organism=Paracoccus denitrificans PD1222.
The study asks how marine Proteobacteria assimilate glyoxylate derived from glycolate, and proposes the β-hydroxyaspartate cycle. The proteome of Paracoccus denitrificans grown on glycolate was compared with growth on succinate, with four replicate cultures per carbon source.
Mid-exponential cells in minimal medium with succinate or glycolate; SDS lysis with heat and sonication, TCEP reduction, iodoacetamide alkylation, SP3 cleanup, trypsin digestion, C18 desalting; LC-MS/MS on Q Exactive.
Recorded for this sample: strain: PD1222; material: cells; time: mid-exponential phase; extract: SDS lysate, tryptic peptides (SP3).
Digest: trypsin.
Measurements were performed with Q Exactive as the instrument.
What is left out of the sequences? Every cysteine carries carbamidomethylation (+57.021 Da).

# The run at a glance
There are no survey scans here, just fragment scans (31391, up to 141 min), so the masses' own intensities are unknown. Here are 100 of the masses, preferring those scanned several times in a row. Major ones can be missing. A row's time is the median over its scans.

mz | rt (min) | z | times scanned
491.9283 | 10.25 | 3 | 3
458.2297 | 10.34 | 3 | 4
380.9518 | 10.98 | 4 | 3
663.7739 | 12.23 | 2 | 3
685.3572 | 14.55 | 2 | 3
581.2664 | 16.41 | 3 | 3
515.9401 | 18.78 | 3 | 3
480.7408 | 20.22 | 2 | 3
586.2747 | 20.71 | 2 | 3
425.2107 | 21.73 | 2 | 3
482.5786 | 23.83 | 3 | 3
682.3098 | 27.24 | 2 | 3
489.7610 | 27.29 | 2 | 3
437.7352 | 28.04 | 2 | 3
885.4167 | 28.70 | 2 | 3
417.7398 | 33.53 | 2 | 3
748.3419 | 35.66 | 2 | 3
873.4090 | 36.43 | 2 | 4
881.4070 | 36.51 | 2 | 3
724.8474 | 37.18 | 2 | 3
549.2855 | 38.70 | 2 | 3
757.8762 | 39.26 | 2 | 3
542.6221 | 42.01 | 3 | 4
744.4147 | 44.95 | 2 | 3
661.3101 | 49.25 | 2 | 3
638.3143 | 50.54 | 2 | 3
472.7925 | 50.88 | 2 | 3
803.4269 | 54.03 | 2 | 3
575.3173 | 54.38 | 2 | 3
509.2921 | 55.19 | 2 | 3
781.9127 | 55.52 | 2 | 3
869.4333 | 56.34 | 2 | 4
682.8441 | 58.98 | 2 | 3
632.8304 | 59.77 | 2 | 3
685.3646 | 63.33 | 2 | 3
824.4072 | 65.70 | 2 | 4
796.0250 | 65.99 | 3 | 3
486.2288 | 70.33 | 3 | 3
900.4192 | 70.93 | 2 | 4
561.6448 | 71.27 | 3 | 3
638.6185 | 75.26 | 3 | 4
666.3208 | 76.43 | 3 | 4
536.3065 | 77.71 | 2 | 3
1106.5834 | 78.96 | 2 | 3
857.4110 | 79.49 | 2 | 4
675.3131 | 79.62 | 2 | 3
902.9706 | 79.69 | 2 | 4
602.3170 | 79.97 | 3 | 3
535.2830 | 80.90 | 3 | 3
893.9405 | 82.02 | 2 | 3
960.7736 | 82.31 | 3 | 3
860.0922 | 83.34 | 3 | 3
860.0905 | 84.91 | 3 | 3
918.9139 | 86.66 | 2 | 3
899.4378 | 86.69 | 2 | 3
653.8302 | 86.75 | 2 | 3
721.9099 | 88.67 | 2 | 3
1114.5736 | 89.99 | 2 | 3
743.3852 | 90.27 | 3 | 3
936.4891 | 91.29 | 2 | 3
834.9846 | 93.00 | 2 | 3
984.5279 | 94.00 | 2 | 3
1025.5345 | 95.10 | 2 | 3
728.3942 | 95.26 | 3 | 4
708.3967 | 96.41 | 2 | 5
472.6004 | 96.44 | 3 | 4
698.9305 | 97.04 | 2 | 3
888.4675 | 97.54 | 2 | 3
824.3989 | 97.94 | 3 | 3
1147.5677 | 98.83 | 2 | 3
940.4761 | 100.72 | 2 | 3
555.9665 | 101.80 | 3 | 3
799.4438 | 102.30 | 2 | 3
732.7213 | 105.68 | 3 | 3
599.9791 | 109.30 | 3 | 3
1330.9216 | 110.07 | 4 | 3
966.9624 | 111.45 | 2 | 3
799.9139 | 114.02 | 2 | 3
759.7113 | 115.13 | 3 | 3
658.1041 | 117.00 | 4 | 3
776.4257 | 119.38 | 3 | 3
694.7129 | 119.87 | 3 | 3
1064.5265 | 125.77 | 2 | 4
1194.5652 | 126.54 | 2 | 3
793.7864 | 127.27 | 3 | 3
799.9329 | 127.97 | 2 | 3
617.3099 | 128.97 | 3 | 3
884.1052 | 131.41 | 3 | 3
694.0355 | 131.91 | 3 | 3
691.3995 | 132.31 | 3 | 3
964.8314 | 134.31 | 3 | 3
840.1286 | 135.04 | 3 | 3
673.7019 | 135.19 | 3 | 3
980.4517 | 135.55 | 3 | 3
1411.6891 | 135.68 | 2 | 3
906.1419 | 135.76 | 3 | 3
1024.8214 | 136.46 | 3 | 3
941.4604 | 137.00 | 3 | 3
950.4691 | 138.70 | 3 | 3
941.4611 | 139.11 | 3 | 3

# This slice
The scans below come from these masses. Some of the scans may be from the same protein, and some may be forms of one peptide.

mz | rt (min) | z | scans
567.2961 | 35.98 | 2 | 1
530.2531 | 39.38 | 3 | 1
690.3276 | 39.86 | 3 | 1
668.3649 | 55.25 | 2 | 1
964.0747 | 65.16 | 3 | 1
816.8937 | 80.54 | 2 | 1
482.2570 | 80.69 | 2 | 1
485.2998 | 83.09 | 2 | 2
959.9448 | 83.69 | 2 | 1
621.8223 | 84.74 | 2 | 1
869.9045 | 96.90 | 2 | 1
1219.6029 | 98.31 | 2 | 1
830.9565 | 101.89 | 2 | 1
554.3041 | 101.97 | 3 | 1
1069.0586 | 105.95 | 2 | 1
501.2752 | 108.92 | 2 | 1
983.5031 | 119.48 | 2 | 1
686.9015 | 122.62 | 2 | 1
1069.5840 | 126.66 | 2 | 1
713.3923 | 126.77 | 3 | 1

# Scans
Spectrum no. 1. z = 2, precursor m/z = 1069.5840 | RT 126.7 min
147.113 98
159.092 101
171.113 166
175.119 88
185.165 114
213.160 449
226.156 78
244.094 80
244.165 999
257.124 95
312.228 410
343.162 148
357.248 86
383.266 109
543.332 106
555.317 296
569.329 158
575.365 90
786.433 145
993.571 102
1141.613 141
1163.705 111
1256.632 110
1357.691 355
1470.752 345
Hits:
- IVVAGDILTDGAVQGWWIPK | secure
Fragment matches:
147.113 y1
159.092 imm W
171.113 int(VA)
185.165 a2
213.160 b2
226.156 y2-18
244.094 int(AGD)
244.165 y2
312.228 b3
343.162 int(VAGD)
357.248 y3
383.266 b4
543.332 y4
555.317 b6
786.433 y6
1141.613 y10
1256.632 y11
1357.691 y12
1470.752 y13

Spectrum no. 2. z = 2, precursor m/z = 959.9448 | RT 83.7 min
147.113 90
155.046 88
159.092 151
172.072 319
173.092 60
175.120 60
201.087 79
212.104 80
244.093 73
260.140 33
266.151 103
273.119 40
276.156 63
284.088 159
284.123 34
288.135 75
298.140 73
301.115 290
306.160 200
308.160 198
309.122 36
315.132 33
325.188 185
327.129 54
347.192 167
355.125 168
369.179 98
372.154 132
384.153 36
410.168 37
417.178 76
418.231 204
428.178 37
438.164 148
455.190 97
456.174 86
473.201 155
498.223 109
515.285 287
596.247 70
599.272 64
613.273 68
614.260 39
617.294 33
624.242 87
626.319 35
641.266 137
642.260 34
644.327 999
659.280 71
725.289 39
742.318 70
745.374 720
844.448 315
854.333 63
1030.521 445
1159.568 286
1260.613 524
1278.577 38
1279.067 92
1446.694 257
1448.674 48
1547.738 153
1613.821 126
Hits:
- GNEATWTEWVTPEAAEK | secure
Fragment matches:
147.113 y1
155.046 b2-17
159.092 imm W
172.072 b2
173.092 int(AT)
201.087 int(EA)
244.093 int(NE)
260.140 int(TW-28)
273.119 a3
276.156 y2
284.088 b3-17
288.135 int(TW)
298.140 int(PEA)
301.115 b3
315.132 int(NEA)
347.192 y3
355.125 b4-17
369.179 int(PEAA)
372.154 b4
417.178 int(WTE)
418.231 y4
455.190 b5-18
456.174 b5-17
473.201 b5
498.223 int(PEAAE)
626.319 y6-18
641.266 b6-18
642.260 b6-17
644.327 y6
659.280 b6
742.318 b7-18
745.374 y7
844.448 y8
1030.521 y9
1159.568 y10
1260.613 y11
1446.694 y12
1547.738 y13

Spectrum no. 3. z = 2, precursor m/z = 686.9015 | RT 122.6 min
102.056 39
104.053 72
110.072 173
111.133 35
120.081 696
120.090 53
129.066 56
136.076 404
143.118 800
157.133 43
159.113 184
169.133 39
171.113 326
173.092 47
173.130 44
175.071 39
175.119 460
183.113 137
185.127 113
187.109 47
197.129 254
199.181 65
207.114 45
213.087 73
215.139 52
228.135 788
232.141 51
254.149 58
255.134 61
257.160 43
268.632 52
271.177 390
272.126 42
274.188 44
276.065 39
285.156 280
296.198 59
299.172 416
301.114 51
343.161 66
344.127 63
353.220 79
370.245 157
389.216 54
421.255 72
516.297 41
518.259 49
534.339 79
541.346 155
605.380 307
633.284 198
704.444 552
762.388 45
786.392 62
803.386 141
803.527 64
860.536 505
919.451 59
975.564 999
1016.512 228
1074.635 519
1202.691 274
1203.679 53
Hits:
- GIGAVDGVVALFVR | secure
Fragment matches:
120.081 imm F
129.066 int(GA)
143.118 a2
157.133 int(AL-28)
171.113 b2
175.119 y1
185.127 int(AL)
228.135 b3
257.160 y2-17
271.177 a4
272.126 int(VDG)
274.188 y2
299.172 b4
343.161 int(GAVD)
421.255 y3
534.339 y4
605.380 y5
704.444 y6
860.536 y8
975.564 y9
1074.635 y10
1202.691 y12

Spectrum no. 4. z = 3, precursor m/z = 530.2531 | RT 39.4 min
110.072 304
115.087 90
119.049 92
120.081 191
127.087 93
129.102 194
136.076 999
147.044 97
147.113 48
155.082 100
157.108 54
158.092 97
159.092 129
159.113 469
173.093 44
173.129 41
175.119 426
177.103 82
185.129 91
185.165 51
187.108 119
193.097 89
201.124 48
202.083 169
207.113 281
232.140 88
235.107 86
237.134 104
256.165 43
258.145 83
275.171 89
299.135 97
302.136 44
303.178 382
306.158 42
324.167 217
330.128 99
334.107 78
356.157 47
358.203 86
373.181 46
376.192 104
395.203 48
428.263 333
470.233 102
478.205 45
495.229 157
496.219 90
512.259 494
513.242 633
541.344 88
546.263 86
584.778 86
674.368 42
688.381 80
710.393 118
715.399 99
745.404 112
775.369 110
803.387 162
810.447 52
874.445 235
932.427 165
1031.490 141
Hits:
- YASVHVEAWQDQR | secure
Fragment matches:
110.072 imm H
136.076 imm Y
157.108 y1-18
158.092 y1-17
159.092 imm W
175.119 y1
207.113 a2
235.107 b2
237.134 int(VH)
258.145 int(ASV)
303.178 y2
306.158 int(SVH-18)
324.167 int(SVH)
395.203 int(ASVH)
513.242 b9-18^2
546.263 y4
584.778 y9^2
803.387 y6
932.427 y7
1031.490 y8
Probable second peptide in the scan: SVDAM(+15.99)IPVGR (2+, m/z 530.78): b2 187.108, y2 232.140, b3 302.136, y4 428.263, y5 541.344, y6 688.381, y8 874.445

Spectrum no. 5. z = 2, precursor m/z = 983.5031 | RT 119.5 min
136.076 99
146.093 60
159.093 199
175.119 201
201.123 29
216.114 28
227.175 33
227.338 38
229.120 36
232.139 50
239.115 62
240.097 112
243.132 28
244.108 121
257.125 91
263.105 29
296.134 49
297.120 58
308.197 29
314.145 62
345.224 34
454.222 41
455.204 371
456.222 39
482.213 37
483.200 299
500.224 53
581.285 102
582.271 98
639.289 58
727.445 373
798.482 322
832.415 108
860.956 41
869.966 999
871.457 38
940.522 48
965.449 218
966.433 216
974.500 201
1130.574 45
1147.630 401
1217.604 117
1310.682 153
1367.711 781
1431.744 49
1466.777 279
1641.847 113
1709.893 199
Hits:
- QQGWVGYYWAPTALLGR | secure
Fragment matches:
136.076 imm Y
159.093 imm W
175.119 y1
216.114 int(GW-28)
227.175 int(LL)
232.139 y2
239.115 b2-18
240.097 b2-17
244.108 int(GW)
257.125 b2
296.134 b3-18
297.120 b3-17
314.145 b3
345.224 y3
456.222 int(WAPT)
482.213 b4-18
483.200 b4-17
500.224 b4
581.285 b5-18
582.271 b5-17
639.289 b6-17
727.445 y7
798.482 y8
974.500 parent-18^2
1147.630 y10
1310.682 y11
1367.711 y12
1466.777 y13
1709.893 y15

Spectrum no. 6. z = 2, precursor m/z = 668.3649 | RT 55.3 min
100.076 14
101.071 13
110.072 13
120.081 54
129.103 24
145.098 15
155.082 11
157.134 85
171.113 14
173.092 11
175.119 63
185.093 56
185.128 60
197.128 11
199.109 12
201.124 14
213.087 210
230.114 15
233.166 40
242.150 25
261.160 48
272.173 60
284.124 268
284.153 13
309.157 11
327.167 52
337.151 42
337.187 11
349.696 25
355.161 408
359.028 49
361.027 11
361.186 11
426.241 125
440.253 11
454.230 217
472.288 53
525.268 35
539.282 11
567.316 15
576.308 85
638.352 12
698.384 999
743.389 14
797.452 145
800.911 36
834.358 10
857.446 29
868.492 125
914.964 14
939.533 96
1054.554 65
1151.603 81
Hits:
- IAPDAAVPESLPR | secure
Fragment matches:
157.134 a2
171.113 int(AV)
175.119 y1
185.093 int(PD-28)
185.128 b2
197.128 int(VP)
201.124 int(SL)
213.087 int(PD)
242.150 int(AAV)
272.173 y2
284.124 int(APD)
349.696 y6^2
355.161 int(APDA)
454.230 int(PDAAV)
472.288 y4
539.282 b6
576.308 y11^2
638.352 b7
698.384 y6
797.452 y7
868.492 y8
939.533 y9
1054.554 y10
1151.603 y11

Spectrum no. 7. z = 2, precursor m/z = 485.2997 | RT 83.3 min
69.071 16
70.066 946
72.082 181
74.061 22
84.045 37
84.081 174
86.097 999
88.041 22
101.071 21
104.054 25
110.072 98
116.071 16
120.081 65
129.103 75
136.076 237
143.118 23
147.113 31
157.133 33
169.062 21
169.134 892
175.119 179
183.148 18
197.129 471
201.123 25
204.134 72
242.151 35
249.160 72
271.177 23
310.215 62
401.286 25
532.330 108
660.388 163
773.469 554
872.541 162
Hits:
- PVLQMILR | probable
Fragment matches:
70.066 imm P
72.082 imm V
84.045 imm Q-17
86.097 imm L/I
101.071 imm Q
104.054 imm M
169.134 a2
175.119 y1
197.129 b2
242.151 int(LQ)
271.177 y2-17
310.215 b3
401.286 y3
532.330 y4
660.388 y5
773.469 y6
872.541 y7

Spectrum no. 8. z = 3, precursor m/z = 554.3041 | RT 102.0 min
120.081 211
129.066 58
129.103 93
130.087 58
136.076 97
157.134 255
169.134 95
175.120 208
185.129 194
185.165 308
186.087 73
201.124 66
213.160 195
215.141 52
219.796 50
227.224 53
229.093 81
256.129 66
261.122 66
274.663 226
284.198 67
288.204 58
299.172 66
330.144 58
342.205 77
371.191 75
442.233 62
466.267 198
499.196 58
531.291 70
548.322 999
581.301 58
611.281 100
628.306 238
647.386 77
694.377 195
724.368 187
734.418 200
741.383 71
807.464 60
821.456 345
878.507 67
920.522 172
Hits:
- NNTLNALVSSVPYIR | secure
Fragment matches:
136.076 imm Y
157.134 int(AL-28)
175.120 y1
185.129 int(AL)
185.165 int(LV-28)
186.087 int(NA)
213.160 int(LV)
215.141 int(TL)
229.093 b2
261.122 int(PY)
274.663 y4^2
284.198 int(ALV)
288.204 y2
299.172 int(LNA)
330.144 b3
371.191 int(SSVP)
531.291 y4-17
548.322 y4
611.281 b6-17
628.306 b6
647.386 y5
724.368 b7-17
734.418 y6
741.383 b7
821.456 y7
920.522 y8

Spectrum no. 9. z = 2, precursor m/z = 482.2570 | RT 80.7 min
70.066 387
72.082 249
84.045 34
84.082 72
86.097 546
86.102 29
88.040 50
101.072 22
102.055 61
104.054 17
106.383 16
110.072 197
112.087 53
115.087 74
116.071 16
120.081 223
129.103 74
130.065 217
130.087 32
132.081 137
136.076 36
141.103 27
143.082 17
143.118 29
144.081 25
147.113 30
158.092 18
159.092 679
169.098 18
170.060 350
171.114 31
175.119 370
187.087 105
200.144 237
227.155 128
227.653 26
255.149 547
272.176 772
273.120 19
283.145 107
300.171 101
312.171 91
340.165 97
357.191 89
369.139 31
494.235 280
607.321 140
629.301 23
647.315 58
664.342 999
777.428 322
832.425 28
Hits:
- WLGIGFDR | secure
Fragment matches:
86.097 imm L/I
88.040 imm D
112.087 imm R-17
120.081 imm F
143.118 int(LG-28)
158.092 y1-17
159.092 imm W
171.114 int(LG)
175.119 y1
272.176 a2
273.120 y2-17
300.171 b2
357.191 b3
494.235 y4
607.321 y5
647.315 y6-17
664.342 y6
777.428 y7

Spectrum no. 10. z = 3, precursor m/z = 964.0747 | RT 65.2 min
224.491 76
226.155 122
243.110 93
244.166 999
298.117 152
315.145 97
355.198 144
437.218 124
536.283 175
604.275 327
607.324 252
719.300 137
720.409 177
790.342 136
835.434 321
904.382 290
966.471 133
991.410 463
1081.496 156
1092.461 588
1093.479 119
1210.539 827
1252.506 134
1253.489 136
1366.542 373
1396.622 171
Hits:
- LEHGVALDMDEWQNCTSNADCAEPK | secure
Fragment matches:
226.155 y2-18
243.110 int(QN)
244.166 y2
315.145 int(WQ)
355.198 y3-18
437.218 b4
536.283 b5
604.275 y5
607.324 b6
719.300 y6
720.409 b7
790.342 y7
835.434 b8
904.382 y8
966.471 b9
991.410 y9
1081.496 b10
1092.461 y10
1210.539 b11
1252.506 y11
1366.542 y12
1396.622 b12

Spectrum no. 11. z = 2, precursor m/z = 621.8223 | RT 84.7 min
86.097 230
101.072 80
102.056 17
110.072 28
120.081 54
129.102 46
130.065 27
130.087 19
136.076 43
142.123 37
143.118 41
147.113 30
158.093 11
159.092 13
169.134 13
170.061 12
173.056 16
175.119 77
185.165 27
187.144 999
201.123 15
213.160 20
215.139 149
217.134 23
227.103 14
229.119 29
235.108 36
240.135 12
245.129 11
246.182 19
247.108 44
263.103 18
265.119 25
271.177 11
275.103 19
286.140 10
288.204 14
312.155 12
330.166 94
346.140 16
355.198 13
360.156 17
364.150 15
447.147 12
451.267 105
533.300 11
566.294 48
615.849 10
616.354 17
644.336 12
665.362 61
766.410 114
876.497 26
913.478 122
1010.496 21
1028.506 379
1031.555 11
Hits:
- TIDFTVDYLR | secure
Fragment matches:
86.097 imm L/I
120.081 imm F
136.076 imm Y
158.093 y1-17
175.119 y1
187.144 a2
201.123 int(TV)
215.139 b2
229.119 int(ID)
235.108 int(DF-28)
263.103 int(DF)
271.177 y2-17
288.204 y2
312.155 b3-18
330.166 b3
346.140 int(DFT-18)
364.150 int(DFT)
451.267 y3
566.294 y4
665.362 y5
766.410 y6
913.478 y7
1010.496 y8-18
1028.506 y8

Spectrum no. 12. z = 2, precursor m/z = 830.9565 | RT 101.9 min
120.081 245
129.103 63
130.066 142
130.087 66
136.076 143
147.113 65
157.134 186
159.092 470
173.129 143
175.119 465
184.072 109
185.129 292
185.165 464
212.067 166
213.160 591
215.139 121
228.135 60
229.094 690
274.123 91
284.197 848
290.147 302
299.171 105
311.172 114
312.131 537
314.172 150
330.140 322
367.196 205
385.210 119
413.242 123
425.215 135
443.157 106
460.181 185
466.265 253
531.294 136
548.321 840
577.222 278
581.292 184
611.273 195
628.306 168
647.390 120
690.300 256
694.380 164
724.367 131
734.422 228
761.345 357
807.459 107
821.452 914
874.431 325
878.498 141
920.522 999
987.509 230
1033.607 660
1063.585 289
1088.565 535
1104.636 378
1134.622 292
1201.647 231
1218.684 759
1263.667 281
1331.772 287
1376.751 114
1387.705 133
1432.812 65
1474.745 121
The same neutral mass as scan 8, at another charge and at about the same time. Recurring here: that scan's b3, b6, y1, y4, y5, y6, y7 and y8.
Hits:
- NNTLNALVSSVPYIR | secure
Fragment matches:
136.076 imm Y
157.134 int(AL-28)
175.119 y1
185.129 int(AL)
212.067 b2-17
215.139 int(TL)
228.135 int(LN)
229.094 b2
299.171 int(LNA)
312.131 b3-18
330.140 b3
425.215 b4-18
531.294 y4-17
548.321 y4
628.306 b6
647.390 y5
724.367 b7-17
734.422 y6
821.452 y7
920.522 y8
1033.607 y9
1104.636 y10
1218.684 y11
1331.772 y12
1432.812 y13
Probable second peptide in the scan: VIAIEAGQAIIDVGYK (2+, m/z 830.47): y1 147.113, b2 213.160, b3 284.197, y3 367.196, y4 466.265, y5 581.292, y6 694.380, y7 807.459, y8 878.498, y10 1063.585, y11 1134.622, y12 1263.667, y13 1376.751

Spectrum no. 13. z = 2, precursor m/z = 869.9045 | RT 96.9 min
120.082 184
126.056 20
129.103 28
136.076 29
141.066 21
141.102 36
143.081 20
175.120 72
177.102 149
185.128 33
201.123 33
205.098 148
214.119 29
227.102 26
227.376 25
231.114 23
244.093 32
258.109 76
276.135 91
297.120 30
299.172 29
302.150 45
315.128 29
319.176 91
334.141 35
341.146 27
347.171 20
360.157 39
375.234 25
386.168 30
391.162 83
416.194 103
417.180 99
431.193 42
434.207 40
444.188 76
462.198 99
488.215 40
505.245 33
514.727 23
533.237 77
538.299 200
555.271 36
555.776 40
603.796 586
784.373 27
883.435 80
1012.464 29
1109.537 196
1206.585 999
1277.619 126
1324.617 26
Hits:
- GFADAAPPEVMDYLSR | probable
Fragment matches:
120.082 imm F
136.076 imm Y
143.081 int(AA)
175.120 y1
177.102 a2
201.123 int(LS)
205.098 b2
227.102 int(PE)
258.109 int(ADA)
276.135 b3
334.141 int(FAD)
360.157 int(EVM)
375.234 y3
391.162 b4
434.207 a5
444.188 b5-18
462.198 b5
505.245 a6
533.237 b6
538.299 y4
555.271 y9^2
555.776 y9^2 iso1
603.796 y10^2
784.373 y6
883.435 y7
1109.537 y9
1206.585 y10
1277.619 y11

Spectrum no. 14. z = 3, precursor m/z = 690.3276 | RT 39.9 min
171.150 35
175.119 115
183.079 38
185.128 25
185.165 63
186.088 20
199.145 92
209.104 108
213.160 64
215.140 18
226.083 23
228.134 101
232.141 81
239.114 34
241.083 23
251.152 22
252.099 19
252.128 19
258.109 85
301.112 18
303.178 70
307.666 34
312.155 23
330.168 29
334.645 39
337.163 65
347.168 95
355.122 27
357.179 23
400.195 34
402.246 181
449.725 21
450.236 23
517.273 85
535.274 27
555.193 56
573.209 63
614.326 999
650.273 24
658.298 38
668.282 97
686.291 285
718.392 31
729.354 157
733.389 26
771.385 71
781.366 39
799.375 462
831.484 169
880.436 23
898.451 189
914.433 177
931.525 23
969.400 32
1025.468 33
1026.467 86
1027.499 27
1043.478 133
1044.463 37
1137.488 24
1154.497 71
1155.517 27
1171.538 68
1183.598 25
Hits:
- HTSCSLLVQENADPDVQR | secure
Fragment matches:
175.119 y1
185.165 int(LV-28)
186.088 int(NA)
213.160 int(LV)
228.134 int(VQ)
239.114 b2
258.109 int(QE)
301.112 int(NAD)
303.178 y2
307.666 y5^2
312.155 int(PDV)
334.645 b6-18^2
357.179 int(VQE)
400.195 b7^2
402.246 y3
449.725 b8^2
517.273 y4
555.193 b5-18
573.209 b5
614.326 y5
658.298 a6
668.282 b6-18
686.291 b6
729.354 y6
771.385 a7
781.366 b7-18
799.375 b7
880.436 b8-18
898.451 b8
914.433 y8
1025.468 y9-18
1043.478 y9
1154.497 y10-17
1171.538 y10

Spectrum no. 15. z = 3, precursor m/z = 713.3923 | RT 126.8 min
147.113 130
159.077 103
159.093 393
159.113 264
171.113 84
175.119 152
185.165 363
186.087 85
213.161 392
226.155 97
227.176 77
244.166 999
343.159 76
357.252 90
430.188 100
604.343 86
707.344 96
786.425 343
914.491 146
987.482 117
Same neutral mass as scan 1, at another charge and at about the same time. The peaks in common include that scan's b2, y1, y2, y3 and y6.
Hits:
- IVVAGDILTDGAVQGWWIPK | probable
Fragment matches:
147.113 y1
159.093 imm W
171.113 int(VA)
185.165 a2
186.087 int(QG)
213.161 b2
226.155 y2-18
227.176 int(IL)
244.166 y2
343.159 int(VAGD)
357.252 y3
430.188 int(GWW)
786.425 y6
914.491 y7

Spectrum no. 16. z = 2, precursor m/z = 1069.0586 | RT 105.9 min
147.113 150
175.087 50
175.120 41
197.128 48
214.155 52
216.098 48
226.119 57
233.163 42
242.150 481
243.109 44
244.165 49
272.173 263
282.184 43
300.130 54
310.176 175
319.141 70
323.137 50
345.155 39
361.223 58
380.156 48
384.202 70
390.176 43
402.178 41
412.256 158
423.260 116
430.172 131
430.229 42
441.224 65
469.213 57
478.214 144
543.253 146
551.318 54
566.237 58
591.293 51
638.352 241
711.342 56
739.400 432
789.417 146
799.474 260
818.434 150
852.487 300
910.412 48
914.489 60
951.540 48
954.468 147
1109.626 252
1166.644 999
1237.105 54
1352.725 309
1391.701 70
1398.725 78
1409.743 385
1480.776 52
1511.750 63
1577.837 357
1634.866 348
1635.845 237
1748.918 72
Hits:
- GAIFNGPAGWGGTVITSQLYK | secure
Fragment matches:
147.113 y1
214.155 a3
216.098 int(SQ)
226.119 int(GPA)
242.150 b3
310.176 y2
319.141 int(FNG)
402.178 int(WGGT)
423.260 y3
430.229 int(ITSQ)
543.253 b6-17
551.318 y4
638.352 y5
711.342 b8-17
739.400 y6
789.417 y15^2
852.487 y7
951.540 y8
1109.626 y10
1166.644 y11
1352.725 y12
1398.725 b15
1409.743 y13
1480.776 y14
1577.837 y15
1634.866 y16
1748.918 y17

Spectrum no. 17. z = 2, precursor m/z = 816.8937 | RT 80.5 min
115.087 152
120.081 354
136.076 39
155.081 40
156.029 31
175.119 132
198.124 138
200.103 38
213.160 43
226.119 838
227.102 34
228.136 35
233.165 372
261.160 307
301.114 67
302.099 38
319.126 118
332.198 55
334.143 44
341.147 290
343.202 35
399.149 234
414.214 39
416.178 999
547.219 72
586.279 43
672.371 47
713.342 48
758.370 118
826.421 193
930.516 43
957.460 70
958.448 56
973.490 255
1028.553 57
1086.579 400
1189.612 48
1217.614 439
Hits:
- LFAQATGHFLMPQDG | secure
Fragment matches:
120.081 imm F
198.124 int(PQ-28)
200.103 int(AQ)
226.119 int(PQ)
233.165 a2
261.160 b2
301.114 y3-18
302.099 y3-17
319.126 y3
332.198 b3
341.147 int(PQD)
399.149 y4-17
416.178 y4
547.219 y5
826.421 b8
973.490 b9
1086.579 b10
1189.612 a11
1217.614 b11

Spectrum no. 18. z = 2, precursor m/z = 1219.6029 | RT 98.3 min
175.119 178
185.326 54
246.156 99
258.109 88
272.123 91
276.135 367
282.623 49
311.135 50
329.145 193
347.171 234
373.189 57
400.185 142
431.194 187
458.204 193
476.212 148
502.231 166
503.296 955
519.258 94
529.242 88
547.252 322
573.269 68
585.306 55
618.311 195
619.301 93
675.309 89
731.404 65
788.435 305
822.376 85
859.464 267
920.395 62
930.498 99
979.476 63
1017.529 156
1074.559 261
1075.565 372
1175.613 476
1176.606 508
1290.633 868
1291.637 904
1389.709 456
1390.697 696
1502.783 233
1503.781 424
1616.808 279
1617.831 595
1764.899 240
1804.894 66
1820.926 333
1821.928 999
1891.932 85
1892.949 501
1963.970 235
Hits:
- AFGAEAAGFNLVDTGSAAGLDGSIAR | secure
Fragment matches:
175.119 y1
246.156 y2
258.109 int(GAE)
272.123 int(AEA)
276.135 b3
329.145 int(GAEA)
347.171 b4
458.204 b5-18
476.212 b5
503.296 y5
519.258 a6
529.242 b6-18
547.252 b6
618.311 y6
675.309 b8
731.404 y7
788.435 y8
822.376 b9
859.464 y9
930.498 y10
1017.529 y11
1074.559 y12
1175.613 y13
1176.606 y13 iso1
1290.633 y14
1291.637 y14 iso1
1389.709 y15
1502.783 y16
1616.808 y17
1820.926 y19
1891.932 y20

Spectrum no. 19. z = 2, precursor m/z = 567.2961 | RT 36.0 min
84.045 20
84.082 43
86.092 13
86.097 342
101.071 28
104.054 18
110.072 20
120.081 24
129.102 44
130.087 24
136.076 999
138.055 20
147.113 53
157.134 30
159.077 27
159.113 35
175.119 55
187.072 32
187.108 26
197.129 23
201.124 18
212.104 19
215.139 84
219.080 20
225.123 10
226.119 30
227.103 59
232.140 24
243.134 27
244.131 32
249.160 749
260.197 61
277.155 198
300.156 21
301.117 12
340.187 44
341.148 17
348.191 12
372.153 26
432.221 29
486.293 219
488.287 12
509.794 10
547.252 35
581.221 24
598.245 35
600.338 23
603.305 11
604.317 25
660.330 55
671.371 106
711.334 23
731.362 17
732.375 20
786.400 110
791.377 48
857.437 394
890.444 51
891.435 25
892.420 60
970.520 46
Hits:
- YLADANPELK | secure
Fragment matches:
84.045 imm E-18
84.082 imm K-17
86.097 imm L/I
129.102 y1-18
130.087 y1-17
136.076 imm Y
147.113 y1
159.077 int(AD-28)
187.072 int(AD)
212.104 int(NP)
215.139 int(EL-28)
225.123 int(EL-18)
227.103 int(PE)
243.134 int(EL)
249.160 a2
260.197 y2
277.155 b2
300.156 int(LAD)
301.117 int(DAN)
340.187 int(PEL)
341.148 int(NPE)
348.191 b3
372.153 int(ADAN)
486.293 y4
600.338 y5
671.371 y6
786.400 y7
857.437 y8
970.520 y9

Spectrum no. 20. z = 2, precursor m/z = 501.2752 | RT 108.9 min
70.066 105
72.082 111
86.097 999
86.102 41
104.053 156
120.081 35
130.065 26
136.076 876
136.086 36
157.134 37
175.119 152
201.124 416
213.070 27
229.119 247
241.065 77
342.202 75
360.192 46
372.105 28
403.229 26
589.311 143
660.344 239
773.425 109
Hits:
- DLLAWLDR | secure
Fragment matches:
86.097 imm L/I
175.119 y1
201.124 a2
229.119 b2
342.202 b3
403.229 y3
589.311 y4
660.344 y5
773.425 y6

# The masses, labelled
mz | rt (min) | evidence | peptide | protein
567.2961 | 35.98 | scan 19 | YLADANPELK | Substrate-binding region of ABC-type glycine betaine transport system (A1B0L2)
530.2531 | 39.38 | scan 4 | YASVHVEAWQDQR | Thioesterase superfamily protein (A1B604)
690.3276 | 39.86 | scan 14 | HTSCSLLVQENADPDVQR | YjbQ family protein (A1B9E1)
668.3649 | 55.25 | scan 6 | IAPDAAVPESLPR | Thioesterase superfamily protein (A1B604)
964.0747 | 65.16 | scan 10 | LEHGVALDMDEWQNCTSNADCAEPK | Substrate-binding region of ABC-type glycine betaine transport system (A1B0L2)
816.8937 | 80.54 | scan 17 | LFAQATGHFLMPQDG | Thioesterase superfamily protein (A1B604)
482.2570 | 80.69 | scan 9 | WLGIGFDR | Thioesterase superfamily protein (A1B604)
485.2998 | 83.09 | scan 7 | PVLQMILR | rpsI
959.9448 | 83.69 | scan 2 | GNEATWTEWVTPEAAEK | Substrate-binding region of ABC-type glycine betaine transport system (A1B0L2)
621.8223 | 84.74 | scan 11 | TIDFTVDYLR | Thioesterase superfamily protein (A1B604)
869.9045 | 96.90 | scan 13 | GFADAAPPEVMDYLSR | Substrate-binding region of ABC-type glycine betaine transport system (A1B0L2)
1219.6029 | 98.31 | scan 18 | AFGAEAAGFNLVDTGSAAGLDGSIAR | Substrate-binding region of ABC-type glycine betaine transport system (A1B0L2)
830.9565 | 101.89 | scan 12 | NNTLNALVSSVPYIR | Thioesterase superfamily protein (A1B604)
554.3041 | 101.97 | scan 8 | NNTLNALVSSVPYIR | Thioesterase superfamily protein (A1B604)
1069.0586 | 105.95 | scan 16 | GAIFNGPAGWGGTVITSQLYK | Substrate-binding region of ABC-type glycine betaine transport system (A1B0L2)
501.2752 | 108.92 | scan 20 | DLLAWLDR | YjbQ family protein (A1B9E1)
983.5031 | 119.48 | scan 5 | QQGWVGYYWAPTALLGR | Substrate-binding region of ABC-type glycine betaine transport system (A1B0L2)
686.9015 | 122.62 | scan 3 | GIGAVDGVVALFVR | YjbQ family protein (A1B9E1)
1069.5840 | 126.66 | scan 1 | IVVAGDILTDGAVQGWWIPK | Substrate-binding region of ABC-type glycine betaine transport system (A1B0L2)
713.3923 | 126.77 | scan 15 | IVVAGDILTDGAVQGWWIPK | Substrate-binding region of ABC-type glycine betaine transport system (A1B0L2)

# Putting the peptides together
- Scans 1, 2, 5, 10, 13, 15, 16, 18 and 19: 8 peptides of Substrate-binding region of ABC-type glycine betaine transport system (Pden_0945, A1B0L2). These scans cover residues 102-131, 152-198, 203-219, 225-249, 265-280 and 312-328 of its 333 residues.
- Scans 3, 14 and 20: 3 peptides of YjbQ family protein (Pden_4069, A1B9E1). These scans cover residues 28-67 of its 141 residues.
- Scans 4, 6, 8, 9, 11, 12 and 17: 6 peptides of Thioesterase superfamily protein (Pden_2864, A1B604). These scans cover residues 16-38, 93-105, 109-118, 138-150 and 153-167 of its 167 residues.